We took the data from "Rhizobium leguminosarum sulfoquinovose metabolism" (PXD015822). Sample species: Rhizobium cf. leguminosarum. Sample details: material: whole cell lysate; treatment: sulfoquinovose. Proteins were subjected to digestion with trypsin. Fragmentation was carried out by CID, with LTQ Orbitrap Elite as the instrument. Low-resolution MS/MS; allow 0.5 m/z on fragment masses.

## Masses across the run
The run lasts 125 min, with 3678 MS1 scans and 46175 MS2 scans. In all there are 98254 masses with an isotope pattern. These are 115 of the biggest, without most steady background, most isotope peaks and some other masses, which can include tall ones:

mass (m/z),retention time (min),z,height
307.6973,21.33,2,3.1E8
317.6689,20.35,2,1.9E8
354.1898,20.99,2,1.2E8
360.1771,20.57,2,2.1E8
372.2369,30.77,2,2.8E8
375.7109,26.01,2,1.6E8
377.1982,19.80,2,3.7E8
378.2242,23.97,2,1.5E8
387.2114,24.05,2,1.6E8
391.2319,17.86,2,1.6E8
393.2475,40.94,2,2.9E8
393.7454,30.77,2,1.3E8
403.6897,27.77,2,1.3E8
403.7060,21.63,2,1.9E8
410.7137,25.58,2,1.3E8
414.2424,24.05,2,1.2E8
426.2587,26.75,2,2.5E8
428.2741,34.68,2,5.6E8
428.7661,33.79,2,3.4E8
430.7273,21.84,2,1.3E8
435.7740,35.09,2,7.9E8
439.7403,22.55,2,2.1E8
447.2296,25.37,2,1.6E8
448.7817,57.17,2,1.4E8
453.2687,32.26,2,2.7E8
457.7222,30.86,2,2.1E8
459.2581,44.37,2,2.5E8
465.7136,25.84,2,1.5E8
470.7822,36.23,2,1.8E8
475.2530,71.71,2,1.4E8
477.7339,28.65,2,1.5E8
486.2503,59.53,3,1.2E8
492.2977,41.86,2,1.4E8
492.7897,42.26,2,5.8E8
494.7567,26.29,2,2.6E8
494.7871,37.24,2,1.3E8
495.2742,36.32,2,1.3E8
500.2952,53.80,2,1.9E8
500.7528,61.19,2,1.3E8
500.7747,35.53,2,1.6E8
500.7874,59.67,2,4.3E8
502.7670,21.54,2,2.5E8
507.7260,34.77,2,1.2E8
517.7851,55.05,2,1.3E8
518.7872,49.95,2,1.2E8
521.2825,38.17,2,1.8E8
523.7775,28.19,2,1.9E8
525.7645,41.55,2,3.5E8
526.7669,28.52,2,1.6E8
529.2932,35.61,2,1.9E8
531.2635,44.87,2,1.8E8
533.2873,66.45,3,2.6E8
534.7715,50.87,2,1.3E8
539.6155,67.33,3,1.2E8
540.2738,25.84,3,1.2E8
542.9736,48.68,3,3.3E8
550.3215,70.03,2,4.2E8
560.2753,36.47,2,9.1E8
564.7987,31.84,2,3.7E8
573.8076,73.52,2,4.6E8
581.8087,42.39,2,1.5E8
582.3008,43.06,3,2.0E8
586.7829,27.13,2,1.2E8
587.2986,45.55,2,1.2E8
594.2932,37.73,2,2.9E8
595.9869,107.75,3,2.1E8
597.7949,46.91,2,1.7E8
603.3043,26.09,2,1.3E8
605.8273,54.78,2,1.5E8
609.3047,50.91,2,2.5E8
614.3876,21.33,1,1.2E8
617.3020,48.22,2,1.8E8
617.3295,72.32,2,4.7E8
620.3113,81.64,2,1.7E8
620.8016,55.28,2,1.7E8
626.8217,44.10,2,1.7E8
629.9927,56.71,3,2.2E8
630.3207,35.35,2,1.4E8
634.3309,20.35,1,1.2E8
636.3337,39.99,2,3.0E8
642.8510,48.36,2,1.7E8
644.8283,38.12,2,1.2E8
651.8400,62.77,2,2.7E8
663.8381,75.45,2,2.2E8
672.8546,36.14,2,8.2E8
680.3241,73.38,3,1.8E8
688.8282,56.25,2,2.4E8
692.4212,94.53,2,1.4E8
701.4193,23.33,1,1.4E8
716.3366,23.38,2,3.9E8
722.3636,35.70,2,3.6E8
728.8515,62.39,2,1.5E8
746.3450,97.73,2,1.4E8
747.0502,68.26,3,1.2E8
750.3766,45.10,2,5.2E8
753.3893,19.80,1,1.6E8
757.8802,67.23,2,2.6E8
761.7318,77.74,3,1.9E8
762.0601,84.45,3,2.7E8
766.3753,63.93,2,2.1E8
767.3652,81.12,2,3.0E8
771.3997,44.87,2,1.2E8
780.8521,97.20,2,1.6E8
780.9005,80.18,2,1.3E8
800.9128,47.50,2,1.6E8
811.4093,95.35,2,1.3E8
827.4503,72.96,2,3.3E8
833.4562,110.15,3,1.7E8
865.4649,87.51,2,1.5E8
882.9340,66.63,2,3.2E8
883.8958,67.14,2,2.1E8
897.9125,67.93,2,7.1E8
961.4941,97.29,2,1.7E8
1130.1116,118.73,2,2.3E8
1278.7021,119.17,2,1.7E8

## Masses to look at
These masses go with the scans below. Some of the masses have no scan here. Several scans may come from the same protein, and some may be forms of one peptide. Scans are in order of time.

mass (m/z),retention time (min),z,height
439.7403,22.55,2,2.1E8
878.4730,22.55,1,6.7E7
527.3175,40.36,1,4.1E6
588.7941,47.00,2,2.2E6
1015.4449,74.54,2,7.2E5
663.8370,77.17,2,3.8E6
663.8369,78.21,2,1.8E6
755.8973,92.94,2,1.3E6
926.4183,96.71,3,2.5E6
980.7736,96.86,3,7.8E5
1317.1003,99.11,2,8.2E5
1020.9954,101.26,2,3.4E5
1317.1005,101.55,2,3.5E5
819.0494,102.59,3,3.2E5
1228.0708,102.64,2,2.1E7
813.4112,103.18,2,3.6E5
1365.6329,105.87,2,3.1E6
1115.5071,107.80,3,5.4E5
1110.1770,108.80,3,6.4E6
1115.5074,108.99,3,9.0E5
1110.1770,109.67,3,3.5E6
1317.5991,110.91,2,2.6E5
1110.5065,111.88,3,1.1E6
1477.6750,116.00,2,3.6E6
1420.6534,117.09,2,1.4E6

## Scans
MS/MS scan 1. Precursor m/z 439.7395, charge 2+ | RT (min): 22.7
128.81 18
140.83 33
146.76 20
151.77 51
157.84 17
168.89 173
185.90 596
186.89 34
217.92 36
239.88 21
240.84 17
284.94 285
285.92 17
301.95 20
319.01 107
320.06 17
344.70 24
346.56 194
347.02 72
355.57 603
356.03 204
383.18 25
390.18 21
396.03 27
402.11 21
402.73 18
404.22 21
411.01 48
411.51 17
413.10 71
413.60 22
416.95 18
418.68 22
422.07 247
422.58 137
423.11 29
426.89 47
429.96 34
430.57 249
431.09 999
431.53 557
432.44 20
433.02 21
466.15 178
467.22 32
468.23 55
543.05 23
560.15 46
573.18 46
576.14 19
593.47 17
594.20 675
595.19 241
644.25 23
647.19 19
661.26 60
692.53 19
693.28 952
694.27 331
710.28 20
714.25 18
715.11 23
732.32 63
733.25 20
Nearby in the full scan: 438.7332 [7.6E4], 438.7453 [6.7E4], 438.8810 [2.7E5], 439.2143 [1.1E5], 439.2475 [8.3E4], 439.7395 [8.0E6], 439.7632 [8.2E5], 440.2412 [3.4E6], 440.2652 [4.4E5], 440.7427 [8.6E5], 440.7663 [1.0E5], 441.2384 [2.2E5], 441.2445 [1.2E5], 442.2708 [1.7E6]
Proposed sequence: GQVQFTAK
Estimated probability: 99%
Could also be: none
Source protein: Porin (HLI17_25835, A0A7Y2R9J2, Rhizobium laguerreae)
Assigned peaks:
217.92: y2+ +AK
319.01: y3+ +T
466.15: y4+ +F
594.20: y5+ +Q
693.28: y6+ +V
185.90: b2+ +GQ
284.94: b3+ +V
413.10: b4+ +Q
560.15: b5+ +F
661.26: b6+ +T
732.32: b7+ +A
168.89: b2-NH3+
396.03: b4-NH3+
644.25: b6-NH3+
431.09: p-H2O++
431.53: p-NH3++
467.22: y4+ M+1
595.19: y5+ M+1
694.27: y6+ M+1
733.25: b7+ M+1

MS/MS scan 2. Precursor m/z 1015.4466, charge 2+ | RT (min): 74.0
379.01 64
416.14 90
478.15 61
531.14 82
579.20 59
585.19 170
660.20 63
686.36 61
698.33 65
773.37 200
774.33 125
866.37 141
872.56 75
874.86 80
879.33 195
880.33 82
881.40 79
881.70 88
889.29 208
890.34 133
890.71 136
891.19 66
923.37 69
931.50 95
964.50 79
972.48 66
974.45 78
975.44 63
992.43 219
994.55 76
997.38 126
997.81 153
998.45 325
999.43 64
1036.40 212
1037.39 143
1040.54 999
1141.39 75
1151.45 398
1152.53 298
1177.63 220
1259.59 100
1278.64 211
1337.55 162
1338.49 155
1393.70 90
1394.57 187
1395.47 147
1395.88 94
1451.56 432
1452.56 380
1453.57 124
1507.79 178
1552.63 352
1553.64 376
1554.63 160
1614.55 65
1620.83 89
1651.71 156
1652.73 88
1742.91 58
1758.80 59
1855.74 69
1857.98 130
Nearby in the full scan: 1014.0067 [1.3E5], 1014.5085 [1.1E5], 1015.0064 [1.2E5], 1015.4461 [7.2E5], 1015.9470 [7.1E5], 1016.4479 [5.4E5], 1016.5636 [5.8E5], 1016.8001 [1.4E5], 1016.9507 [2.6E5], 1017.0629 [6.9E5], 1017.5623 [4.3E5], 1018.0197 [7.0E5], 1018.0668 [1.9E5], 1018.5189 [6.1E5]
Proposed sequence: SYQVTGGWDFDNEDGAIR
Estimated probability: 99%
Could also be: none
Source protein: Porin (HLI17_25835, A0A7Y2R9J2, Rhizobium laguerreae)
Assigned peaks:
416.14: y4+
531.14: y5+ +D
660.20: y6+ +E
774.33: y7+ +N
889.29: y8+ +D
1036.40: y9+ +F
1151.45: y10+ +D
1337.55: y11+ +W
1394.57: y12+ +G
1451.56: y13+ +G
1552.63: y14+ +T
1651.71: y15+ +V
379.01: b3+ +SYQ
478.15: b4+ +V
579.20: b5+ +T
879.33: b8+ +GGW
994.55: b9+ +D
1141.39: b10+ +F
1614.55: b14+
1855.74: b17+ +GAI
880.33: b8+ M+1
890.34: y8+ M+1
1037.39: y9+ M+1
1152.53: y10+ M+1
1338.49: y11+ M+1
1395.47: y12+ M+1
1452.56: y13+ M+1
1553.64: y14+ M+1
1652.73: y15+ M+1

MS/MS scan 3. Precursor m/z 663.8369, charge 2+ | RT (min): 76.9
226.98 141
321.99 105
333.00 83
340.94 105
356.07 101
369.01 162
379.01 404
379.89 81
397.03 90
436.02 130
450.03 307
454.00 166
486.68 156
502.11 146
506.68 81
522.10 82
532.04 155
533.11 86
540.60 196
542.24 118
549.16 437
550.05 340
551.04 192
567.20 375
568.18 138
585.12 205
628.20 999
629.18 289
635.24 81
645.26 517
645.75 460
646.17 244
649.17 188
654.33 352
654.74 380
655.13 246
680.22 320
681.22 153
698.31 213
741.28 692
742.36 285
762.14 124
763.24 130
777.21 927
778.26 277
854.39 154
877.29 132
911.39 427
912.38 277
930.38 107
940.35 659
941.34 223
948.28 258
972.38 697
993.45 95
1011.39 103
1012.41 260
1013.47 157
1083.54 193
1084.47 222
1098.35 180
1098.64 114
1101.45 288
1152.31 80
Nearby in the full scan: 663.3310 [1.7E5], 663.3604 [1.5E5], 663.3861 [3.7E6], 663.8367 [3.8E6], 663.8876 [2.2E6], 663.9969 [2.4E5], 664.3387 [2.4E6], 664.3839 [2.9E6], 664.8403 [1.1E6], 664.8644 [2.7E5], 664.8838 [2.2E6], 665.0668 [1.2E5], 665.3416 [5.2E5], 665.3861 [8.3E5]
Proposed sequence: LDSAYLDVAGFR
Estimated probability: 99%
Could also be: none
Source protein: Porin (HLI17_25835, A0A7Y2R9J2, Rhizobium laguerreae)
Assigned peaks:
321.99: y2+ +FR
379.01: y3+ +G
450.03: y4+ +A
549.16: y5+ +V
777.21: y7+ +LD
940.35: y8+ +Y
1011.39: y9+ +A
1098.35: y10+ +S
877.29: b8+
948.28: b9+ +A
1152.31: b11+ +GF
369.01: b4-H2O+
532.04: b5-H2O+
930.38: b9-H2O+
522.10: a5+
654.74: p-H2O++
379.89: y3+ M+1
941.34: y8+ M+1

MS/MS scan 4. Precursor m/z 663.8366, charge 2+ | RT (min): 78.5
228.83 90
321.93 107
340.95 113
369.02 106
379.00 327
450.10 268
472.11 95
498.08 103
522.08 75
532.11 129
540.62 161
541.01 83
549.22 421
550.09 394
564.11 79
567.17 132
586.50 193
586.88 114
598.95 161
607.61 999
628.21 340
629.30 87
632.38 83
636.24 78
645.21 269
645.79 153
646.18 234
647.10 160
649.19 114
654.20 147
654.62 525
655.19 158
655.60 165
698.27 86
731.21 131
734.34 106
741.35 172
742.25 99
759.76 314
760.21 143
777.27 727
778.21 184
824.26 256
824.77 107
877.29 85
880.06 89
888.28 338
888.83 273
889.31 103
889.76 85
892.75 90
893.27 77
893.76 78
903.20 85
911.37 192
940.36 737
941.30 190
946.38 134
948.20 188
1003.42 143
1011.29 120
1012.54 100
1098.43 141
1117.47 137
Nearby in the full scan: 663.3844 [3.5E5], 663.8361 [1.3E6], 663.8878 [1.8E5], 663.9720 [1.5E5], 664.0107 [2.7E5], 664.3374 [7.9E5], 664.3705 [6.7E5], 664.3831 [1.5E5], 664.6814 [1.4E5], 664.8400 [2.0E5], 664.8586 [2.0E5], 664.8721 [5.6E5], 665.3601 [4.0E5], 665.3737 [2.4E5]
Same precursor as scan 3, but 2 min later. The peaks in common include scan 3's y2+, y3+, y4+, y5+, y7+, y8+, y9+ and y10+.
Proposed sequence: LDSAYLDVAGFR
Estimated probability: 99%
Could also be: none
Source protein: Porin (HLI17_25835, A0A7Y2R9J2, Rhizobium laguerreae)
Assigned peaks:
321.93: y2+ +FR
379.00: y3+ +G
450.10: y4+ +A
549.22: y5+ +V
777.27: y7+ +LD
940.36: y8+ +Y
1011.29: y9+ +A
1098.43: y10+ +S
607.61: y11++ +D
877.29: b8+
948.20: b9+ +A
369.02: b4-H2O+
645.21: b6-H2O+
760.21: b7-H2O+
522.08: a5+
532.11: b5-H2O+ or y5-NH3+
654.62: p-H2O++
941.30: y8+ M+1

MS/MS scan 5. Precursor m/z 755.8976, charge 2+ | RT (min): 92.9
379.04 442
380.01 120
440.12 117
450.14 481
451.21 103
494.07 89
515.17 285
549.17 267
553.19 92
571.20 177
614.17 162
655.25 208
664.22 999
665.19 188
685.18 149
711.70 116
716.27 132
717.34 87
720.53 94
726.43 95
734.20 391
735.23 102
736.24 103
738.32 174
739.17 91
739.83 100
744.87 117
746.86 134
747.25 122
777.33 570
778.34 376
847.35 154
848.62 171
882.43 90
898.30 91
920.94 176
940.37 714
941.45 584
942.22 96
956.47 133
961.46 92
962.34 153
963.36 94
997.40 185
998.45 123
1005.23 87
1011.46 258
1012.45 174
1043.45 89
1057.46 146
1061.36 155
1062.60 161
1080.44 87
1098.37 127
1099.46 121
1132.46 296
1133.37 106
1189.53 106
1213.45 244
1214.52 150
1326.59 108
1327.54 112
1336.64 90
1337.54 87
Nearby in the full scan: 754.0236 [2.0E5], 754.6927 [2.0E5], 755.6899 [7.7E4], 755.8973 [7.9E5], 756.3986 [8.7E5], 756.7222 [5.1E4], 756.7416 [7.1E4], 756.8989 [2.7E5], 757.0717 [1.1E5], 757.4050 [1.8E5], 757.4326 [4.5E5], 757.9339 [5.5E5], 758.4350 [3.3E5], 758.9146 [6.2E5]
Against scan 3, the neutral mass is about 184.12 Da heavier. Recurring here: that scan's y3+, y4+, y5+, y7+, y8+, y9+ and y10+. Moved by the same mass: scan 3's b8+ to 1061.36 (b10+ here), b9+ to 1132.46 (b11+ here), b11+ to 1336.64 (b13+ here).
Proposed sequence: AILDSAYLDVAGFR
Estimated probability: 99%
Could also be: none
Source protein: Porin (HLI17_25835, A0A7Y2R9J2, Rhizobium laguerreae)
Assigned peaks:
379.04: y3+ +GFR
450.14: y4+ +A
549.17: y5+ +V
664.22: y6+ +D
777.33: y7+ +L
940.37: y8+ +Y
1011.46: y9+ +A
1098.37: y10+ +S
1213.45: y11+ +D
1326.59: y12+ +L
571.20: b6+
734.20: b7+ +Y
847.35: b8+ +L
962.34: b9+ +D
1061.36: b10+ +V
1132.46: b11+ +A
1189.53: b12+ +G
1336.64: b13+ +F
1080.44: y10-H2O+
553.19: b6-H2O+
716.27: b7-H2O+
1043.45: b10-H2O+
746.86: p-H2O++
380.01: y3+ M+1
451.21: y4+ M+1
665.19: y6+ M+1
735.23: b7+ M+1
963.36: b9+ M+1
1012.45: y9+ M+1
1133.37: b11+ M+1
1214.52: y11+ M+1
1327.54: y12+ M+1
1337.54: b13+ M+1

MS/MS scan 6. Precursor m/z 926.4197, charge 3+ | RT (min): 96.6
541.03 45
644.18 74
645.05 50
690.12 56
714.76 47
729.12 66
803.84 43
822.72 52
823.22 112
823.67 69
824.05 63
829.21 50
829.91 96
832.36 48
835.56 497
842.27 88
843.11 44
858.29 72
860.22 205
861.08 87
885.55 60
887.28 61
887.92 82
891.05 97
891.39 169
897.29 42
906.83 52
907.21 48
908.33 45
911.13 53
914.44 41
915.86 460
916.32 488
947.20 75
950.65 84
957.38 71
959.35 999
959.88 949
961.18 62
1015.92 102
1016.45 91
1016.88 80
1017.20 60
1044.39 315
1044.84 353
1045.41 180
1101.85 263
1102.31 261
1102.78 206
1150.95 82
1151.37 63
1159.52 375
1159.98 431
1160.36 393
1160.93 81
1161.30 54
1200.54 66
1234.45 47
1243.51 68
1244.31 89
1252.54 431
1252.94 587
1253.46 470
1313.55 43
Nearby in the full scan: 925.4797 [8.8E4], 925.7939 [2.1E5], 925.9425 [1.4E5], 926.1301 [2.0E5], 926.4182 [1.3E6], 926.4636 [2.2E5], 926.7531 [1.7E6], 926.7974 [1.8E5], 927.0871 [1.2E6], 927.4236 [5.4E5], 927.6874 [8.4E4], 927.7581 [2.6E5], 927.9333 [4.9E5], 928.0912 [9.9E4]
Proposed sequence: SWWDDGLSGETDDIGSVVTLHNSMR
Estimated probability: 99%
Could also be: none
Source protein: Porin (HLI17_25835, A0A7Y2R9J2, Rhizobium laguerreae)
Assigned peaks:
644.18: y5+
858.29: y7+ +TL
957.38: y8+ +V
1200.54: y11+ +GSV
823.22: y15++
887.92: y16++ +E
916.32: y17++ +G
959.35: y18++ +S
1015.92: y19++ +L
1044.84: y20++ +G
1101.85: y21++ +D
1159.98: y22++ +D
1252.94: y23++ +W
835.56: y23+++
690.12: b5+
860.22: b7+ +GL
1234.45: b11+
911.13: b17++
950.65: y18-H2O++
842.27: b7-H2O+
843.11: b7-H2O+ M+1
861.08: b7+ M+1

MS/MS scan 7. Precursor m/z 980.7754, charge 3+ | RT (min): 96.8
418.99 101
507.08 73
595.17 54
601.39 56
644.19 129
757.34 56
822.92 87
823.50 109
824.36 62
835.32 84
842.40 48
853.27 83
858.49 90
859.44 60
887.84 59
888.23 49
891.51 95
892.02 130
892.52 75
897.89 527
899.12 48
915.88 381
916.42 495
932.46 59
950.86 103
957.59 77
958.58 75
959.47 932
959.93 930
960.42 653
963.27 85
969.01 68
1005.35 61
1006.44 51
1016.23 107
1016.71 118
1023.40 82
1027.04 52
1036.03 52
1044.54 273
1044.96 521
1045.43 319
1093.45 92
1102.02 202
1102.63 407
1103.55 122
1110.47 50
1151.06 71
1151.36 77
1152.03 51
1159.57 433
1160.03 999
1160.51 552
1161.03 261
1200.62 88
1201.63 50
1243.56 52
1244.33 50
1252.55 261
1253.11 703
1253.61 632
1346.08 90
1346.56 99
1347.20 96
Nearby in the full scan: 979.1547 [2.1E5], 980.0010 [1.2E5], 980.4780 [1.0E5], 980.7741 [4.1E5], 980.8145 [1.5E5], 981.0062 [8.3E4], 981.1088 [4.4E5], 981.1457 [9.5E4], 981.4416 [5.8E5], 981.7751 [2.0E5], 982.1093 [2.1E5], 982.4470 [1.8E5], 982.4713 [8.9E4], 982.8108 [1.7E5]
Relative to scan 6, this peptide measures about 163.07 Da heavier. Recurring here: that scan's y15++, y17++, y18++, y19++, y20++, y21++, y22++ and y23++. Shifted by that mass: that scan's b5+ to 853.27 (b6+ here), b7+ to 1023.40 (b8+ here).
Proposed sequence: YSWWDDGLSGETDDIGSVVTLHNSMR
Estimated probability: 99%
Could also be: none
Source protein: Porin (HLI17_25835, A0A7Y2R9J2, Rhizobium laguerreae)
Assigned peaks:
507.08: y4+
644.19: y5+ +H
757.34: y6+ +L
858.49: y7+ +T
957.59: y8+ +V
1200.62: y11+ +GSV
822.92: y15++
916.42: y17++ +GE
959.47: y18++ +S
1016.23: y19++ +L
1044.96: y20++ +G
1102.02: y21++ +D
1159.57: y22++ +D
1252.55: y23++ +W
1346.08: y24++ +W
897.89: y24+++
853.27: b6+
1023.40: b8+ +GL
1110.47: b9+ +S
1243.56: y23-H2O++
835.32: b6-H2O+
1005.35: b8-H2O+
859.44: y7+ M+1
1201.63: y11+ M+1

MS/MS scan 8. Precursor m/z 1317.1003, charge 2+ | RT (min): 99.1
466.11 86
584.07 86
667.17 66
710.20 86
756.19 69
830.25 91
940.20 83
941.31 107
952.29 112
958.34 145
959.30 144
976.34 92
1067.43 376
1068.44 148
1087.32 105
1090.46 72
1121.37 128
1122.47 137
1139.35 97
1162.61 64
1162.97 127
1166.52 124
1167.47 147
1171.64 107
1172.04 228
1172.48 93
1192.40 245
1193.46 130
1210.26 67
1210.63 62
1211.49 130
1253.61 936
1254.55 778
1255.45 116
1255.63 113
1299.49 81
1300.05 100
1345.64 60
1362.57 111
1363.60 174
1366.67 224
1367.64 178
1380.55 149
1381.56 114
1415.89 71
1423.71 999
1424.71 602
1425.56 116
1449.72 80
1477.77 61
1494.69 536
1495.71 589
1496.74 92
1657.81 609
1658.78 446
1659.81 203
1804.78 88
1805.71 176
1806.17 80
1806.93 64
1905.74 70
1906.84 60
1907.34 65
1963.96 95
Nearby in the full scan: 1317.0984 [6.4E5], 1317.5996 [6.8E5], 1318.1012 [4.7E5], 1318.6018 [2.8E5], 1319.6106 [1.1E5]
Proposed sequence: YQYESGTFYAGLSVDELEDGVYK
Estimated probability: 50%
Could also be: YQYESGTFYAGISVDELEDGVYK 50%
The I/L forms fit the peaks equally well.
Source protein: Porin (HLI17_25835, A0A7Y2R9J2, Rhizobium laguerreae)
Assigned peaks, assuming the first:
1067.43: y9+
1166.52: y10+ +V
1253.61: y11+ +S
1366.67: y12+ +L
1423.71: y13+ +G
1494.69: y14+ +A
1657.81: y15+ +Y
1804.78: y16+ +F
1090.46: y20++
1171.64: y21++ +Y
976.34: b8+
1139.35: b9+ +Y
1210.63: b10+ +A
1380.55: b12+ +GL
1477.77: y14-NH3+
1162.61: y21-H2O++
958.34: b8-H2O+
1121.37: b9-H2O+
1122.47: b9-NH3+
1192.40: b10-H2O+
1362.57: b12-H2O+
1363.60: b12-NH3+
1449.72: b13-H2O+
710.20: b6-H2O+ or y6+
1068.44: y9+ M+1
1254.55: y11+ M+1
1367.64: y12+ M+1
1381.56: b12+ M+1
1424.71: y13+ M+1
1495.71: y14+ M+1
1658.78: y15+ M+1

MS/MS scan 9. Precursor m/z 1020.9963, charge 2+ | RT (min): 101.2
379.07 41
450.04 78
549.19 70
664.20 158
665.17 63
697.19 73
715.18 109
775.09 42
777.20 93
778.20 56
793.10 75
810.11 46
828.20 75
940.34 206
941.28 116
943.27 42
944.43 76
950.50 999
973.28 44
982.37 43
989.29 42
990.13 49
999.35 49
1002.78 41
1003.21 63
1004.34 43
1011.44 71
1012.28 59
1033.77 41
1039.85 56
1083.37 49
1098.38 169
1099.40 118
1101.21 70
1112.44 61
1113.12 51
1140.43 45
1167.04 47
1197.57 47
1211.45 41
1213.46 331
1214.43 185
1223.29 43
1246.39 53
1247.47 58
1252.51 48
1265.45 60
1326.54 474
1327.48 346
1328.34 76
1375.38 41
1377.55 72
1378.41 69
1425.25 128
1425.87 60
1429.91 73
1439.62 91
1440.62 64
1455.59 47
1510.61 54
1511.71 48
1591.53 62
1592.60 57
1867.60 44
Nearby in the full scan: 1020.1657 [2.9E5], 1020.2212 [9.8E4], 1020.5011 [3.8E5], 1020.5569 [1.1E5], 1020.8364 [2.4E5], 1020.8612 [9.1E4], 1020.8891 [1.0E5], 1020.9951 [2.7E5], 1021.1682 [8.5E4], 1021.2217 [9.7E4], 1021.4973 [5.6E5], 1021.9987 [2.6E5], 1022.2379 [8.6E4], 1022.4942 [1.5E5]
Relative to scan 5, the neutral mass is about 530.20 Da heavier. Recurring here: that scan's y5+, y6+, y7+, y8+, y9+, y10+, y11+ and y12+. Shifted by that mass: that scan's b8+ to 1377.55 (b13+ here), b10+ to 1591.53 (b15+ here).
Proposed sequence: ATDQDAILDSAYLDVAGFR
Estimated probability: 99%
Could also be: none
Source protein: Porin (HLI17_25835, A0A7Y2R9J2, Rhizobium laguerreae)
Assigned peaks:
379.07: y3+ +GFR
450.04: y4+ +A
549.19: y5+ +V
664.20: y6+ +D
777.20: y7+ +L
940.34: y8+ +Y
1011.44: y9+ +A
1098.38: y10+ +S
1213.46: y11+ +D
1326.54: y12+ +L
1439.62: y13+ +I
1510.61: y14+ +A
715.18: b7+
828.20: b8+ +L
943.27: b9+ +D
1377.55: b13+
1591.53: b15+ +DV
697.19: b7-H2O+
1083.37: b11-H2O+
1246.39: b12-H2O+
1247.47: b12-NH3+
665.17: y6+ M+1
778.20: y7+ M+1
941.28: y8+ M+1
1099.40: y10+ M+1
1214.43: y11+ M+1
1327.48: y12+ M+1
1378.41: b13+ M+1
1440.62: y13+ M+1
1511.71: y14+ M+1
1592.60: b15+ M+1

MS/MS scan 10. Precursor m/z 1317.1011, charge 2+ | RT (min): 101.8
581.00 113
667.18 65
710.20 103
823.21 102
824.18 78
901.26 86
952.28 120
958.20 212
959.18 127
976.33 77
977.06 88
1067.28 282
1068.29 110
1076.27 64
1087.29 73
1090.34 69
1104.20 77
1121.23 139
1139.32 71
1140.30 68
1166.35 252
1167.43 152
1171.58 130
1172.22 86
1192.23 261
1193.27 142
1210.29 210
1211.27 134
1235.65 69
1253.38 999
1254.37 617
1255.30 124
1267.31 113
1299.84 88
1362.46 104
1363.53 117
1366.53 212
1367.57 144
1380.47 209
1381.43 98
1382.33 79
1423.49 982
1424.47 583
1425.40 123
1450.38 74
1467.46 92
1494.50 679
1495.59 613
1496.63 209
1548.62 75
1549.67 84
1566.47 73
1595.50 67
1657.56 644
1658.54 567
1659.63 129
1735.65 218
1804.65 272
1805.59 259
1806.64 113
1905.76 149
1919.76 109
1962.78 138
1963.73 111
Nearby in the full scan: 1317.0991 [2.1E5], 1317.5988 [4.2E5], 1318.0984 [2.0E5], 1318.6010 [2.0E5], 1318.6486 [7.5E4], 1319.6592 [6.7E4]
Proposed sequence: YQYESGTFYAGLSVDELEDGVYK
Estimated probability: 50%
Could also be: YQYESGTFYAGISVDELEDGVYK 50%
The I/L forms fit the peaks equally well.
Source protein: Porin (HLI17_25835, A0A7Y2R9J2, Rhizobium laguerreae)
Assigned peaks, assuming the first:
581.00: y5+
710.20: y6+ +E
823.21: y7+ +L
952.28: y8+ +E
1067.28: y9+ +D
1166.35: y10+ +V
1253.38: y11+ +S
1366.53: y12+ +L
1423.49: y13+ +G
1494.50: y14+ +A
1657.56: y15+ +Y
1804.65: y16+ +F
1905.76: y17+ +T
1962.78: y18+ +G
1090.34: y20++ +ES
1171.58: y21++ +Y
1235.65: y22++ +Q
976.33: b8+
1139.32: b9+ +Y
1210.29: b10+ +A
1267.31: b11+ +G
1380.47: b12+ +L
1467.46: b13+ +S
1566.47: b14+ +V
958.20: b8-H2O+
1121.23: b9-H2O+
1192.23: b10-H2O+
1362.46: b12-H2O+
1450.38: b13-NH3+
1548.62: b14-H2O+
1068.29: y9+ M+1
1167.43: y10+ M+1
1211.27: b10+ M+1
1254.37: y11+ M+1
1367.57: y12+ M+1
1381.43: b12+ M+1
1424.47: y13+ M+1
1495.59: y14+ M+1
1658.54: y15+ M+1
1805.59: y16+ M+1
1963.73: y18+ M+1

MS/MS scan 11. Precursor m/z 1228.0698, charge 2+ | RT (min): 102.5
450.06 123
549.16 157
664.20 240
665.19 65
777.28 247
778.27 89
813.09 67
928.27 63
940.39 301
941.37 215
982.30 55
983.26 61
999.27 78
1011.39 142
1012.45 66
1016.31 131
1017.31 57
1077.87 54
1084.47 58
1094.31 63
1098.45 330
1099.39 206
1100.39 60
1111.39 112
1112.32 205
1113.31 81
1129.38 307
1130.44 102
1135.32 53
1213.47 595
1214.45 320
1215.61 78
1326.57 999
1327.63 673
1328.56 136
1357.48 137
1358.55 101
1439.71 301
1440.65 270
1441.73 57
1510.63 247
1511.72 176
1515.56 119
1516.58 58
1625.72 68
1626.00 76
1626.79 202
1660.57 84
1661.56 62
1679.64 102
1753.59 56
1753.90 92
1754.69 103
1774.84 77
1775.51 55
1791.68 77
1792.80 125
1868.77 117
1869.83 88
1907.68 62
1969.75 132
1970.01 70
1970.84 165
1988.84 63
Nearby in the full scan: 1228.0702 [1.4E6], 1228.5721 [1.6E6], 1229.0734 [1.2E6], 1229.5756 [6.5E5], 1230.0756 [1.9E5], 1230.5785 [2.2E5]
Against scan 9, the neutral mass is about 414.15 Da heavier. The peaks in common include scan 9's y7+, y8+, y9+, y10+, y11+, y12+, y13+ and y14+. Moved by the same mass: that scan's b7+ to 1129.38 (b11+ here), b9+ to 1357.48 (b13+ here), b13+ to 1791.68 (b17+ here).
Proposed sequence: NADNATDQDAILDSAYLDVAGFR
Estimated probability: 99%
Could also be: none
Source protein: Porin (HLI17_25835, A0A7Y2R9J2, Rhizobium laguerreae)
Assigned peaks:
450.06: y4+
549.16: y5+ +V
664.20: y6+ +D
777.28: y7+ +L
940.39: y8+ +Y
1011.39: y9+ +A
1098.45: y10+ +S
1213.47: y11+ +D
1326.57: y12+ +L
1439.71: y13+ +I
1510.63: y14+ +A
1625.72: y15+ +D
1753.90: y16+ +Q
1868.77: y17+ +D
1969.75: y18+ +T
1077.87: y20++ +NA
1135.32: y21++ +D
1016.31: b10+
1129.38: b11+ +I
1357.48: b13+ +LD
1515.56: b15+ +SA
1791.68: b17+ +YL
928.27: b9-NH3+
999.27: b10-NH3+
1111.39: b11-H2O+
1112.32: b11-NH3+
1660.57: b16-H2O+
1988.84: b19-NH3+
665.19: y6+ M+1
778.27: y7+ M+1
941.37: y8+ M+1
1012.45: y9+ M+1
1017.31: b10+ M+1
1099.39: y10+ M+1
1113.31: b11-NH3+ M+1
1130.44: b11+ M+1
1214.45: y11+ M+1
1327.63: y12+ M+1
1358.55: b13+ M+1
1440.65: y13+ M+1
1511.72: y14+ M+1
1516.58: b15+ M+1
1869.83: y17+ M+1

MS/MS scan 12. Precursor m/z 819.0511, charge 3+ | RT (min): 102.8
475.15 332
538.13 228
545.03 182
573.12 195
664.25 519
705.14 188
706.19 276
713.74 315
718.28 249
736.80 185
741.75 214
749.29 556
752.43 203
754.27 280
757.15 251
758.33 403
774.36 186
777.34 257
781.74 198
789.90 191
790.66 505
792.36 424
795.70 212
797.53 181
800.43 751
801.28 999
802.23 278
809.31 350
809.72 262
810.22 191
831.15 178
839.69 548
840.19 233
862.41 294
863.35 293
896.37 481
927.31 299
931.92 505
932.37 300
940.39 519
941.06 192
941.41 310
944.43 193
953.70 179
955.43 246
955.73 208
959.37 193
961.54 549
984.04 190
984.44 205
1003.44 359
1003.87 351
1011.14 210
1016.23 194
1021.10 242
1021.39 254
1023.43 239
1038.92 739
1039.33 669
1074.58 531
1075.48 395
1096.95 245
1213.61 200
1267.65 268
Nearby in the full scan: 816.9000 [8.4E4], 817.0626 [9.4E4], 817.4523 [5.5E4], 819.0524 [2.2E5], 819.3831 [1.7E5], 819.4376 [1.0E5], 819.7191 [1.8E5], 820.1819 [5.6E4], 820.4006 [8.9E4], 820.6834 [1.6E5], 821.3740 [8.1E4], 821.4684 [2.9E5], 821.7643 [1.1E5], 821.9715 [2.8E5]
The same neutral mass as scan 11, at another charge and at about the same time. Recurring here: that scan's b10+, y6+, y7+, y8+ and y11+.
Proposed sequence: NADNATDQDAILDSAYLDVAGFR
Estimated probability: 90%
Could also be: none
Source protein: Porin (HLI17_25835, A0A7Y2R9J2, Rhizobium laguerreae)
Assigned peaks:
664.25: y6+
777.34: y7+ +L
940.39: y8+ +Y
1213.61: y11+ +DSA
1021.39: y19++
1016.23: b10+
758.33: b15++
839.69: b16++ +Y
896.37: b17++ +L
1003.44: b19++ +DV
1038.92: b20++ +A
927.31: b9-H2O+
749.29: b15-H2O++

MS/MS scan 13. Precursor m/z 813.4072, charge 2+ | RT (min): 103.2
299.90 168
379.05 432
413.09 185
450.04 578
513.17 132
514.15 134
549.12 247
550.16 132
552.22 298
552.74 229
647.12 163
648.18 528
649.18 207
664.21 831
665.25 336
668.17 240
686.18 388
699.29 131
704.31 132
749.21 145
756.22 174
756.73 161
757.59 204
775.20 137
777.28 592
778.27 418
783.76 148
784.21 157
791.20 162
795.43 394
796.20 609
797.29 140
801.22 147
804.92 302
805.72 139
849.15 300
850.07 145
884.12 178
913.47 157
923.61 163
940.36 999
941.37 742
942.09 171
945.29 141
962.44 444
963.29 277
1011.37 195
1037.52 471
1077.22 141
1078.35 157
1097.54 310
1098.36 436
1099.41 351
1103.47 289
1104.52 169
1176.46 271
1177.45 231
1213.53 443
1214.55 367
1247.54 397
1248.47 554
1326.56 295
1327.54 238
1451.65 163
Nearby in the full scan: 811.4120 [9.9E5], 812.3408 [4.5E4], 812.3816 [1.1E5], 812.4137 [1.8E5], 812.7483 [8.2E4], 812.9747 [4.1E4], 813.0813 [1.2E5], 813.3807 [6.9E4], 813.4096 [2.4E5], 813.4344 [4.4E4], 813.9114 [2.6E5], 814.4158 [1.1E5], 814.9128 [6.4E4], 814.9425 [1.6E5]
Against scan 5, this peptide measures about 115.02 Da heavier. Recurring here: that scan's y5+, y6+, y7+, y8+, y9+, y10+, y11+ and y12+. Shifted by that mass: that scan's b6+ to 686.18 (b7+ here), b7+ to 849.15 (b8+ here), b8+ to 962.44 (b9+ here), b10+ to 1176.46 (b11+ here), b11+ to 1247.54 (b12+ here).
Proposed sequence: DAILDSAYLDVAGFR
Estimated probability: 99%
Could also be: none
Source protein: Porin (HLI17_25835, A0A7Y2R9J2, Rhizobium laguerreae)
Assigned peaks:
379.05: y3+ +GFR
450.04: y4+ +A
549.12: y5+ +V
664.21: y6+ +D
777.28: y7+ +L
940.36: y8+ +Y
1011.37: y9+ +A
1098.36: y10+ +S
1213.53: y11+ +D
1326.56: y12+ +L
299.90: b3+ +DAI
413.09: b4+ +L
686.18: b7+ +DSA
849.15: b8+ +Y
962.44: b9+ +L
1176.46: b11+ +DV
1247.54: b12+ +A
1451.65: b14+ +GF
647.12: y6-NH3+
668.17: b7-H2O+
665.25: y6+ M+1
850.07: b8+ M+1
941.37: y8+ M+1
963.29: b9+ M+1
1099.41: y10+ M+1
1177.45: b11+ M+1
1214.55: y11+ M+1
1327.54: y12+ M+1

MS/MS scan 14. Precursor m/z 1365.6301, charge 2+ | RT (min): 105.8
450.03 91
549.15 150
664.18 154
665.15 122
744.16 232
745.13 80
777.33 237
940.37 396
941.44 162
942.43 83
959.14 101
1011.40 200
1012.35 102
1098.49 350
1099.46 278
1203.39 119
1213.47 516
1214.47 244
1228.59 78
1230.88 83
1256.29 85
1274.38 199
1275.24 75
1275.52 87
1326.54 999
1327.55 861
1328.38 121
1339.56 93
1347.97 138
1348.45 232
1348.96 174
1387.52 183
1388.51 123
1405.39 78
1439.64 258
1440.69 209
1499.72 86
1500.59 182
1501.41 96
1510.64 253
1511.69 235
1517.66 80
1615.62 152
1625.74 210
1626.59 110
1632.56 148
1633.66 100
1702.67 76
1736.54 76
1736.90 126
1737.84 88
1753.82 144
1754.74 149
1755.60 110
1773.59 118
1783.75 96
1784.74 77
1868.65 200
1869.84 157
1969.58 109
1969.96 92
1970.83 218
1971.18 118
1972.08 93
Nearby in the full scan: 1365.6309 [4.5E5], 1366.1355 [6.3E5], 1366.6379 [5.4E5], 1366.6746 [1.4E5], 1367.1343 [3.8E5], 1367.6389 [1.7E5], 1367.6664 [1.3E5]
Relative to scan 12, the neutral mass is about 275.11 Da heavier. The peaks in common include scan 12's y6+, y7+, y8+ and y11+.
Proposed sequence: QFNADNATDQDAILDSAYLDVAGFR
Estimated probability: 99%
Could also be: none
Source protein: Porin (HLI17_25835, A0A7Y2R9J2, Rhizobium laguerreae)
Assigned peaks:
450.03: y4+
549.15: y5+ +V
664.18: y6+ +D
777.33: y7+ +L
940.37: y8+ +Y
1011.40: y9+ +A
1098.49: y10+ +S
1213.47: y11+ +D
1326.54: y12+ +L
1439.64: y13+ +I
1510.64: y14+ +A
1625.74: y15+ +D
1753.82: y16+ +Q
1868.65: y17+ +D
1969.96: y18+ +T
1517.66: b14+
1632.56: b15+ +D
744.16: b7-NH3+
1203.39: b11-NH3+
1274.38: b12-NH3+
1387.52: b13-NH3+
1500.59: b14-NH3+
1615.62: b15-NH3+
1702.67: b16-NH3+
1773.59: b17-NH3+
745.13: b7-NH3+ M+1
941.44: y8+ M+1
1012.35: y9+ M+1
1099.46: y10+ M+1
1214.47: y11+ M+1
1275.24: b12-NH3+ M+1
1327.55: y12+ M+1
1388.51: b13-NH3+ M+1
1440.69: y13+ M+1
1501.41: b14-NH3+ M+1
1511.69: y14+ M+1
1626.59: y15+ M+1
1633.66: b15+ M+1
1754.74: y16+ M+1
1869.84: y17+ M+1

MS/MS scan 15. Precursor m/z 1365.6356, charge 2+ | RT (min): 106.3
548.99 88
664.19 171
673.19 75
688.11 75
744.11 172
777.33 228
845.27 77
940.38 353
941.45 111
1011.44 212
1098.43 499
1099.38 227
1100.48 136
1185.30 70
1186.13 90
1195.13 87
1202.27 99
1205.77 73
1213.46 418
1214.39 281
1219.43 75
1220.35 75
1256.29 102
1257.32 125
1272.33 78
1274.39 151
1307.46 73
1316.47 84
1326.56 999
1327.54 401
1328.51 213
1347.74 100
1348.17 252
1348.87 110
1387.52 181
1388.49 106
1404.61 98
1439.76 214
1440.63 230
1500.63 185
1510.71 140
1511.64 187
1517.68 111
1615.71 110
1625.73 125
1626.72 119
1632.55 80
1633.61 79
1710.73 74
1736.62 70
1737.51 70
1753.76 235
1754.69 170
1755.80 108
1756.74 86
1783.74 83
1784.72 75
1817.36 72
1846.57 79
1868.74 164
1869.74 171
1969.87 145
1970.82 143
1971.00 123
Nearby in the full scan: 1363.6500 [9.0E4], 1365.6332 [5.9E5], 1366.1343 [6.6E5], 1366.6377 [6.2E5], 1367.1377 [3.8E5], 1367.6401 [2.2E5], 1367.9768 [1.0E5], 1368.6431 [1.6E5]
The same precursor as scan 14. Shared peaks include scan 14's y11+, y12+, y13+, y14+, y15+, y16+, y17+ and y18+.
Proposed sequence: QFNADNATDQDAILDSAYLDVAGFR
Estimated probability: 99%
Could also be: none
Source protein: Porin (HLI17_25835, A0A7Y2R9J2, Rhizobium laguerreae)
Assigned peaks:
664.19: y6+
777.33: y7+ +L
940.38: y8+ +Y
1011.44: y9+ +A
1098.43: y10+ +S
1213.46: y11+ +D
1326.56: y12+ +L
1439.76: y13+ +I
1510.71: y14+ +A
1625.73: y15+ +D
1753.76: y16+ +Q
1868.74: y17+ +D
1969.87: y18+ +T
1220.35: b11+
1404.61: b13+ +AI
1517.68: b14+ +L
1632.55: b15+ +D
1736.62: y16-NH3+
673.19: b6-NH3+
744.11: b7-NH3+
845.27: b8-NH3+
1202.27: b11-H2O+
1274.39: b12-NH3+
1387.52: b13-NH3+
1500.63: b14-NH3+
941.45: y8+ M+1
1099.38: y10+ M+1
1214.39: y11+ M+1
1327.54: y12+ M+1
1388.49: b13-NH3+ M+1
1440.63: y13+ M+1
1626.72: y15+ M+1
1633.61: b15+ M+1
1737.51: y16-NH3+ M+1
1754.69: y16+ M+1
1869.74: y17+ M+1
1970.82: y18+ M+1

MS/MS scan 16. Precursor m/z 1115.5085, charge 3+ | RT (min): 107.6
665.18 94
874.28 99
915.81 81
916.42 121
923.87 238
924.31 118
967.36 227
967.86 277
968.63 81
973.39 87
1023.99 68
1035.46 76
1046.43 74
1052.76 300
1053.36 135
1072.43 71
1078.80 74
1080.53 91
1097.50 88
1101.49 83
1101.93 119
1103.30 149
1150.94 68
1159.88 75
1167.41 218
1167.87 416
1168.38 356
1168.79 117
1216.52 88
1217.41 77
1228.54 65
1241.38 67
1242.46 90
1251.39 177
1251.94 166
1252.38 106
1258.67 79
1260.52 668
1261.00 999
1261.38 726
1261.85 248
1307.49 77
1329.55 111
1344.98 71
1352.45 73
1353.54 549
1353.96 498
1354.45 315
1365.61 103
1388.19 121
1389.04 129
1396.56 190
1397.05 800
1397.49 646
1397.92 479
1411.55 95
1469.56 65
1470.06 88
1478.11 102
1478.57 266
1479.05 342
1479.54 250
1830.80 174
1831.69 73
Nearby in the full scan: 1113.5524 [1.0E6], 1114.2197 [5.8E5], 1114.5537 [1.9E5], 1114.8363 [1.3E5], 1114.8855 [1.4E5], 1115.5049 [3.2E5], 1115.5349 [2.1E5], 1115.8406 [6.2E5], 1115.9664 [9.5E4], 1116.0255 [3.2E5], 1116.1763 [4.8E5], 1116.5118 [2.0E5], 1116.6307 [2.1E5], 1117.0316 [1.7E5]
Proposed sequence: AGLFYSWWDDGLSGETDDIGSVVTLHNSM(ox)R
Estimated probability: 98%
Could also be: none
Source protein: Porin (HLI17_25835, A0A7Y2R9J2, Rhizobium laguerreae)
Assigned peaks:
874.28: y7+
973.39: y8+ +V
1072.43: y9+ +V
1216.52: y11+ +GS
1329.55: y12+ +I
923.87: y17++
967.86: y18++ +S
1023.99: y19++ +L
1052.76: y20++ +G
1167.87: y22++ +DD
1261.00: y23++ +W
1353.54: y24++ +W
1397.05: y25++ +S
1479.05: y26++ +Y
1035.46: y27+++ +F
1241.38: b10+
1388.19: y25-H2O++
1469.56: y26-H2O++
1411.55: b12+ or b26++
1217.41: y11+ M+1

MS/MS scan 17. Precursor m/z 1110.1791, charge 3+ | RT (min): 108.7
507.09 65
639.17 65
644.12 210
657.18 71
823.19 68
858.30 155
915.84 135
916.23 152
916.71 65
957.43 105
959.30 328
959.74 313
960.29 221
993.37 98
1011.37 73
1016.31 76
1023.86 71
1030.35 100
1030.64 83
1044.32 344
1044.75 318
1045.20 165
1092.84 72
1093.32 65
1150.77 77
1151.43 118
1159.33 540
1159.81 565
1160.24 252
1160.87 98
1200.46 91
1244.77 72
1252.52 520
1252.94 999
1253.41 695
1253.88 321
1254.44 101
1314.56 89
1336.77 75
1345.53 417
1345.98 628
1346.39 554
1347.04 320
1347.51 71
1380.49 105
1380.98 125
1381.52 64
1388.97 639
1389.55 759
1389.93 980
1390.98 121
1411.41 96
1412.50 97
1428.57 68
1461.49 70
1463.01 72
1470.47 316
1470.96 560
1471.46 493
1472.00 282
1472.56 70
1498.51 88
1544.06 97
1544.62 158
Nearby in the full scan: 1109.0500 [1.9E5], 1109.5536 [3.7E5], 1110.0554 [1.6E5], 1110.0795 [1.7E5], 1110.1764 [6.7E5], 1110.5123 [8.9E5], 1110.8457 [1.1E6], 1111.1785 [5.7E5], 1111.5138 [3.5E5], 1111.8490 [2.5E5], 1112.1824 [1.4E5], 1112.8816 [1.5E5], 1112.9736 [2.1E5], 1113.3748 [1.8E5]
Against scan 16, this peptide measures about 15.99 Da lighter. Moved by the same mass, divided by the ion's charge: scan 16's y7+ to 858.30, y8+ to 957.43, y11+ to 1200.46, y17++ to 916.23, y19++ to 1016.31.
Proposed sequence: AGLFYSWWDDGLSGETDDIGSVVTLHNSMR
Estimated probability: 99%
Could also be: none
Source protein: Porin (HLI17_25835, A0A7Y2R9J2, Rhizobium laguerreae)
Assigned peaks:
507.09: y4+
644.12: y5+ +H
858.30: y7+ +TL
957.43: y8+ +V
1200.46: y11+ +GSV
1428.57: y13+ +DI
823.19: y15++ +TD
916.23: y17++ +GE
959.30: y18++ +S
1016.31: y19++ +L
1044.32: y20++ +G
1159.81: y22++ +DD
1252.94: y23++ +W
1345.98: y24++ +W
1389.55: y25++ +S
1470.96: y26++ +Y
1544.62: y27++ +F
639.17: b6+
1011.37: b8+ +WW
1498.51: b13+
1150.77: y22-H2O++
1336.77: y24-H2O++
993.37: b8-H2O+
1411.41: b12+ or b26++

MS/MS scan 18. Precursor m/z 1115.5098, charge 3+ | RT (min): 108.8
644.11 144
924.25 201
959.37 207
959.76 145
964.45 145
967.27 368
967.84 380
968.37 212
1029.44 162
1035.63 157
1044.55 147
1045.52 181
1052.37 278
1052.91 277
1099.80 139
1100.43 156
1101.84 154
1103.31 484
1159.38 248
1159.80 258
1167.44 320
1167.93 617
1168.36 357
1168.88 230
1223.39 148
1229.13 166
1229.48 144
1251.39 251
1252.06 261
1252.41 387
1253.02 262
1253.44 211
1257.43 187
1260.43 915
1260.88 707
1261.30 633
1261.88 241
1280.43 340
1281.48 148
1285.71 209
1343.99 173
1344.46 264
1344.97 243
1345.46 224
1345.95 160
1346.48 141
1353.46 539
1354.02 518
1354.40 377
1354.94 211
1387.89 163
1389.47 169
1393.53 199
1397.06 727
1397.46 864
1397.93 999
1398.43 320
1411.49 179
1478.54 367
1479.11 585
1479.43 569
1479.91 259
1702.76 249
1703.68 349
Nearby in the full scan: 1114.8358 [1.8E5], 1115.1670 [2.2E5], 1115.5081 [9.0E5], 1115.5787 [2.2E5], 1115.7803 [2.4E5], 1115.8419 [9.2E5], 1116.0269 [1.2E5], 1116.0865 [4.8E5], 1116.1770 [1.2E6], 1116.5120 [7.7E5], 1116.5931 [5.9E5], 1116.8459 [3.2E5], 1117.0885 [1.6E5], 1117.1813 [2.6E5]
The same precursor as scan 16. Shared peaks include that scan's y17++, y18++, y20++, y22++, y24++, y25++ and y26++.
Proposed sequence: AGLFYSWWDDGLSGETDDIGSVVTLHNSM(ox)R
Estimated probability: 90%
Could also be: none
Source protein: Porin (HLI17_25835, A0A7Y2R9J2, Rhizobium laguerreae)
Assigned peaks:
1159.80: y10+
924.25: y17++
967.84: y18++ +S
1052.37: y20++ +GL
1167.93: y22++ +DD
1260.43: y23++ +W
1353.46: y24++ +W
1397.46: y25++ +S
1479.11: y26++ +Y
1393.53: b12-H2O+
1411.49: b12+ or b26++

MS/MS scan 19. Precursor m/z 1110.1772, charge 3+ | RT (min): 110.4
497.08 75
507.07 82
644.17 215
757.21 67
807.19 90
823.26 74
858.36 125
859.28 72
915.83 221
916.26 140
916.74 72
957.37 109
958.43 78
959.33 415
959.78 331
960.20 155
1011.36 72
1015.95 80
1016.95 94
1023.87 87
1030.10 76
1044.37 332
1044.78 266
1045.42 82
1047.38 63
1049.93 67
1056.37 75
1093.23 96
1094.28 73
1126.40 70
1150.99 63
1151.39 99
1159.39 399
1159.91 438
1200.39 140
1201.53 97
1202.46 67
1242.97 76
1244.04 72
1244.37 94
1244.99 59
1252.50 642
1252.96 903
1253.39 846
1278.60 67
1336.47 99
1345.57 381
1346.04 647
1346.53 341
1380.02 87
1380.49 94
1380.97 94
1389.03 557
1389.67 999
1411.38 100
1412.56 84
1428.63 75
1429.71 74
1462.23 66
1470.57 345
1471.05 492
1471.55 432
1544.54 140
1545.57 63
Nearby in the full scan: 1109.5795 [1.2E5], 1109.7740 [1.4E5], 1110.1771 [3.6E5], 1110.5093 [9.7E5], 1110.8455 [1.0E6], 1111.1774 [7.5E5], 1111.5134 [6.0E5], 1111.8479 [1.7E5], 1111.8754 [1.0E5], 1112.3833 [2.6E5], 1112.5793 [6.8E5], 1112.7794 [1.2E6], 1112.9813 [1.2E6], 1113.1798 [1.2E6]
Same precursor as scan 17, but 2 min later. Shared peaks include that scan's y18++, y19++, y20++, y22++, y23++, y24++, y26++ and y27++.
Proposed sequence: AGLFYSWWDDGLSGETDDIGSVVTLHNSMR
Estimated probability: 99%
Could also be: none
Source protein: Porin (HLI17_25835, A0A7Y2R9J2, Rhizobium laguerreae)
Assigned peaks:
507.07: y4+
644.17: y5+ +H
757.21: y6+ +L
858.36: y7+ +T
957.37: y8+ +V
1056.37: y9+ +V
1200.39: y11+ +GS
1428.63: y13+ +DI
823.26: y15++ +TD
915.83: y17++ +GE
959.33: y18++ +S
1015.95: y19++ +L
1044.37: y20++ +G
1159.91: y22++ +DD
1252.96: y23++ +W
1346.04: y24++ +W
1389.03: y25++ +S
1471.05: y26++ +Y
1544.54: y27++ +F
1011.36: b8+
1126.40: b9+ +D
1336.47: y24-H2O++
1380.02: y25-H2O++
807.19: b7-H2O+
1093.23: b20++ or y21-H2O++
1411.38: b12+ or b26++
859.28: y7+ M+1
958.43: y8+ M+1
1201.53: y11+ M+1
1429.71: y13+ M+1

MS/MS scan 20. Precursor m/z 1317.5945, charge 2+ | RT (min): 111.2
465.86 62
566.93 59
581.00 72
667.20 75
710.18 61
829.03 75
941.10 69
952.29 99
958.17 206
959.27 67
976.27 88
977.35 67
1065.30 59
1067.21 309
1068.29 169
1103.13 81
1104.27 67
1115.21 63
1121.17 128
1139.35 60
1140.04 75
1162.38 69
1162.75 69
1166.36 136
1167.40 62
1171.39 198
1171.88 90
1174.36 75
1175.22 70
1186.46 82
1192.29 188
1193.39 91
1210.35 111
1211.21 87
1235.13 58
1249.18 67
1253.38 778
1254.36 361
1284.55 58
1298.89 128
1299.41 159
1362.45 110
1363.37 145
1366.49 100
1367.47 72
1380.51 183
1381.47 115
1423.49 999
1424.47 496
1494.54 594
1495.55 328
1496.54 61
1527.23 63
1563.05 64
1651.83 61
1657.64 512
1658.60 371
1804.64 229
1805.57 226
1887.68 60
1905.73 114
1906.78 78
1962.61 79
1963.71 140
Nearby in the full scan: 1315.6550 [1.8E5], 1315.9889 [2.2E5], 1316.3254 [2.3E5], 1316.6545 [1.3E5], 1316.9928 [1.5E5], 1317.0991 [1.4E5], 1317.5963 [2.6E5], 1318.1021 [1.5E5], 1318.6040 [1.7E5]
Proposed sequence: YQYESGTFYAGLSVDELEDGVYK picked at isotope +1
Estimated probability: 90%
Could also be: none
Source protein: Porin (HLI17_25835, A0A7Y2R9J2, Rhizobium laguerreae)
Assigned peaks:
581.00: y5+
952.29: y8+ +ELE
1067.21: y9+ +D
1166.36: y10+ +V
1253.38: y11+ +S
1366.49: y12+ +L
1423.49: y13+ +G
1494.54: y14+ +A
1657.64: y15+ +Y
1804.64: y16+ +F
1905.73: y17+ +T
1962.61: y18+ +G
1171.39: y21++ +YES
976.27: b8+
1139.35: b9+ +Y
1210.35: b10+ +A
1380.51: b12+ +GL
1887.68: y17-H2O+
566.93: b4-NH3+
958.17: b8-H2O+
1121.17: b9-H2O+
1192.29: b10-H2O+
1362.45: b12-H2O+
1363.37: b12-NH3+
977.35: b8+ M+1
1068.29: y9+ M+1
1167.40: y10+ M+1
1211.21: b10+ M+1
1254.36: y11+ M+1
1367.47: y12+ M+1
1381.47: b12+ M+1
1424.47: y13+ M+1
1495.55: y14+ M+1
1658.60: y15+ M+1
1805.57: y16+ M+1

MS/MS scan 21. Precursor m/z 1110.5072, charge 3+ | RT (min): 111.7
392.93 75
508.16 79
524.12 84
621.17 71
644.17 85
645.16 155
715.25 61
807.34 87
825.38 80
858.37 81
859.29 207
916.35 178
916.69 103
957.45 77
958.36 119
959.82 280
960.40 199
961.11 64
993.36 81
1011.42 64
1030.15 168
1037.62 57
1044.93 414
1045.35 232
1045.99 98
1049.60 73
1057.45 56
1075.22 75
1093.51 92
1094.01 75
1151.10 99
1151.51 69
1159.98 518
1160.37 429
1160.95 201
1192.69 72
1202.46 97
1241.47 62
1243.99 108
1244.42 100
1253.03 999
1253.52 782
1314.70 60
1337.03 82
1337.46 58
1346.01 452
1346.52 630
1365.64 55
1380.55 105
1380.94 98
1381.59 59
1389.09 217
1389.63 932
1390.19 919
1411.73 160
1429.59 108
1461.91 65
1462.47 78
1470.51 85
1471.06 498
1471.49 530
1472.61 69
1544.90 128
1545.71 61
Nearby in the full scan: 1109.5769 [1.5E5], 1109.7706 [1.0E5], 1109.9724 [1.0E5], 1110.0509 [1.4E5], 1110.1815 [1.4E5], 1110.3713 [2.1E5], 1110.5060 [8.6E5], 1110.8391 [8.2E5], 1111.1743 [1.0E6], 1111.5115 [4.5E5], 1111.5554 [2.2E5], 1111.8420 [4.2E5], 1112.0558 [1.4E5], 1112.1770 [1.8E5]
Relative to scan 17, this peptide measures about 0.98 Da heavier. Recurring here: that scan's b8+, y17++, y22++, y23++, y25++ and y27++.
Proposed sequence: AGLFYSWWDDGLSGETDDIGSVVTLHN(deam)SMR
Estimated probability: 90%
Could also be: none
Source protein: Porin (HLI17_25835, A0A7Y2R9J2, Rhizobium laguerreae)
Assigned peaks:
508.16: y4+
645.16: y5+ +H
859.29: y7+ +TL
958.36: y8+ +V
1057.45: y9+ +V
1314.70: y12+ +IGS
1429.59: y13+ +D
715.25: y13++
916.35: y17++
959.82: y18++ +S
1044.93: y20++ +GL
1159.98: y22++ +DD
1253.03: y23++ +W
1346.52: y24++ +W
1389.63: y25++ +S
1471.49: y26++ +Y
1544.90: y27++ +F
1030.15: y27+++
825.38: b7+
1011.42: b8+ +W
1241.47: b10+ +DD
1411.73: b26++
1151.10: y22-H2O++
1243.99: y23-H2O++
1337.03: y24-H2O++
1380.55: y25-H2O++
807.34: b7-H2O+
993.36: b8-H2O+
1093.51: b20++ or y21-H2O++

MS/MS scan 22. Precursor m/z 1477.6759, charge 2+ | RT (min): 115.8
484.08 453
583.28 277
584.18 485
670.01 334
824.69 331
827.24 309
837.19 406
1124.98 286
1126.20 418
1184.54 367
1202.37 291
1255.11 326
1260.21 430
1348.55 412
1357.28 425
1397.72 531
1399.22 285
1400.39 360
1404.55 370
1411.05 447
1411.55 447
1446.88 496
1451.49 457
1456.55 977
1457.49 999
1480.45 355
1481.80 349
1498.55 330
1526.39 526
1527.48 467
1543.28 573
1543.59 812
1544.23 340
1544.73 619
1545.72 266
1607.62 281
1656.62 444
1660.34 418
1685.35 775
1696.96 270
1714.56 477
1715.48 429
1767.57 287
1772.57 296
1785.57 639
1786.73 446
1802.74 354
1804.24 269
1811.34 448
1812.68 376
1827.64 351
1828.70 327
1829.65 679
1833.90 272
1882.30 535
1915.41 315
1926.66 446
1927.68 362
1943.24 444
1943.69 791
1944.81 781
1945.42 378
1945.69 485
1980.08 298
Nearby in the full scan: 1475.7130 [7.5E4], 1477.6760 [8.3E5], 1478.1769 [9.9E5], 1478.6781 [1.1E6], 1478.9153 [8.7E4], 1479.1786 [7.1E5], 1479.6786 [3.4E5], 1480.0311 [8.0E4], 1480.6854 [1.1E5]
Compared with scan 19, this peptide measures about 374.17 Da lighter. The peaks in common include that scan's b9+. Moved by the same mass, divided by the ion's charge: that scan's y7+ to 484.08 (y4+ here), y8+ to 583.28 (y5+ here), y25++ to 1202.37 (y22++ here).
Proposed sequence: AGLFYSWWDDGLSGETDDIGSVVTLHN
Estimated probability: 90%
Could also be: none
Source protein: Porin (HLI17_25835, A0A7Y2R9J2, Rhizobium laguerreae)
Assigned peaks:
484.08: y4+
583.28: y5+ +V
1456.55: y14+
1543.59: y15+ +S
1656.62: y16+ +L
1828.70: y18+ +DG
1943.69: y19+ +D
1202.37: y22++ +SWW
1126.20: b9+
1411.55: b12+ +DGL
1498.55: b13+ +S
1785.57: b16+ +GET
1767.57: b16-H2O+
1457.49: y14+ M+1
1786.73: b16+ M+1
1944.81: y19+ M+1

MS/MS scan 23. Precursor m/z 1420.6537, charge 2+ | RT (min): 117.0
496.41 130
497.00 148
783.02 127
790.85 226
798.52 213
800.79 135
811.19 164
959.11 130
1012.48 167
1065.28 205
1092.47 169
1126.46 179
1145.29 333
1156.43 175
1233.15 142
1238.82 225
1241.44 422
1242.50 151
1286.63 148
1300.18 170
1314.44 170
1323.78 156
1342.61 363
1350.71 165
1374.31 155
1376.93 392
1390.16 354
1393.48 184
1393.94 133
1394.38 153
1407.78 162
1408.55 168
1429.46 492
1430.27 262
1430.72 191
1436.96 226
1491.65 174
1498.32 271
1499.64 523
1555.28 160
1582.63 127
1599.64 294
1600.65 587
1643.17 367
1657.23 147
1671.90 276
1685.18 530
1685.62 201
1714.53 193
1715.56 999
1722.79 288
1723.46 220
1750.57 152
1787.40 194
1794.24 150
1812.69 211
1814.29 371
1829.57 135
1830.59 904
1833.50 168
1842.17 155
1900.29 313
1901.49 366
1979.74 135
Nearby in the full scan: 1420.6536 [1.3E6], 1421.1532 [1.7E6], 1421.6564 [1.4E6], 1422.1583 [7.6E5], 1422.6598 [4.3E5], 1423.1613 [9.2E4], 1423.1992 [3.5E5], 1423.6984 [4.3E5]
Compared with scan 22, this peptide measures about 114.04 Da lighter. Recurring here: that scan's b9+ and b13+. Moved by the same mass, divided by the ion's charge: scan 22's y14+ to 1342.61 (y13+ here), y15+ to 1429.46 (y14+ here), y18+ to 1714.53 (y17+ here), y19+ to 1829.57 (y18+ here), y22++ to 1145.29 (y21++ here).
Proposed sequence: AGLFYSWWDDGLSGETDDIGSVVTLH
Estimated probability: 90%
Could also be: none
Source protein: Porin (HLI17_25835, A0A7Y2R9J2, Rhizobium laguerreae)
Assigned peaks:
1156.43: y11+
1342.61: y13+ +GE
1429.46: y14+ +S
1599.64: y16+ +GL
1714.53: y17+ +D
1829.57: y18+ +D
1145.29: y21++ +SWW
1300.18: y23++ +FY
1126.46: b9+
1241.44: b10+ +D
1498.32: b13+ +GLS
1393.48: b12-H2O+
1242.50: b10+ M+1
1430.27: y14+ M+1

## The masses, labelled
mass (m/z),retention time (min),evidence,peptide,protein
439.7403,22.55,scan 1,GQVQFTAK,Porin (A0A7Y2R9J2)
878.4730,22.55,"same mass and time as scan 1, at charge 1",GQVQFTAK,Porin (A0A7Y2R9J2)
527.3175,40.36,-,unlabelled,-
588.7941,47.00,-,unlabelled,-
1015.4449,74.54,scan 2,SYQVTGGWDFDNEDGAIR,Porin (A0A7Y2R9J2)
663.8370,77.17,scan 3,LDSAYLDVAGFR,Porin (A0A7Y2R9J2)
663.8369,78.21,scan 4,LDSAYLDVAGFR,Porin (A0A7Y2R9J2)
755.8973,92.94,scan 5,AILDSAYLDVAGFR,Porin (A0A7Y2R9J2)
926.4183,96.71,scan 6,SWWDDGLSGETDDIGSVVTLHNSMR,Porin (A0A7Y2R9J2)
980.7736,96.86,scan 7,YSWWDDGLSGETDDIGSVVTLHNSMR,Porin (A0A7Y2R9J2)
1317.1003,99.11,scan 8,YQYESGTFYAGLSVDELEDGVYK (I or L uncertain),Porin (A0A7Y2R9J2)
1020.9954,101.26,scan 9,ATDQDAILDSAYLDVAGFR,Porin (A0A7Y2R9J2)
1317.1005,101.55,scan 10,YQYESGTFYAGLSVDELEDGVYK (I or L uncertain),Porin (A0A7Y2R9J2)
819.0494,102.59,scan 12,NADNATDQDAILDSAYLDVAGFR,Porin (A0A7Y2R9J2)
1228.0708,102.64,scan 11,NADNATDQDAILDSAYLDVAGFR,Porin (A0A7Y2R9J2)
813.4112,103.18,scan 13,DAILDSAYLDVAGFR,Porin (A0A7Y2R9J2)
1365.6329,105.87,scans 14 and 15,QFNADNATDQDAILDSAYLDVAGFR,Porin (A0A7Y2R9J2)
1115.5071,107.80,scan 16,AGLFYSWWDDGLSGETDDIGSVVTLHNSM(ox)R,Porin (A0A7Y2R9J2)
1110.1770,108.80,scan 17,AGLFYSWWDDGLSGETDDIGSVVTLHNSMR,Porin (A0A7Y2R9J2)
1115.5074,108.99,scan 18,AGLFYSWWDDGLSGETDDIGSVVTLHNSM(ox)R,Porin (A0A7Y2R9J2)
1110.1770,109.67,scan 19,AGLFYSWWDDGLSGETDDIGSVVTLHNSMR,Porin (A0A7Y2R9J2)
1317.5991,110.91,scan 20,YQYESGTFYAGLSVDELEDGVYK picked at isotope +1,Porin (A0A7Y2R9J2)
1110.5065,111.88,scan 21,AGLFYSWWDDGLSGETDDIGSVVTLHN(deam)SMR,Porin (A0A7Y2R9J2)
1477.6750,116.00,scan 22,AGLFYSWWDDGLSGETDDIGSVVTLHN,Porin (A0A7Y2R9J2)
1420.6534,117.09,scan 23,AGLFYSWWDDGLSGETDDIGSVVTLH,Porin (A0A7Y2R9J2)

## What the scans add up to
- Scans 1, 2, 3, 4, 5, 6, 7, 8, 9, 10, 11, 12, 13, 14, 15, 16, 17, 18, 19, 20, 21, 22 and 23: 14 peptides of Porin (HLI17_25835, A0A7Y2R9J2, Rhizobium laguerreae). These scans cover residues 85-92, 107-184 and 206-223 of its 340 residues.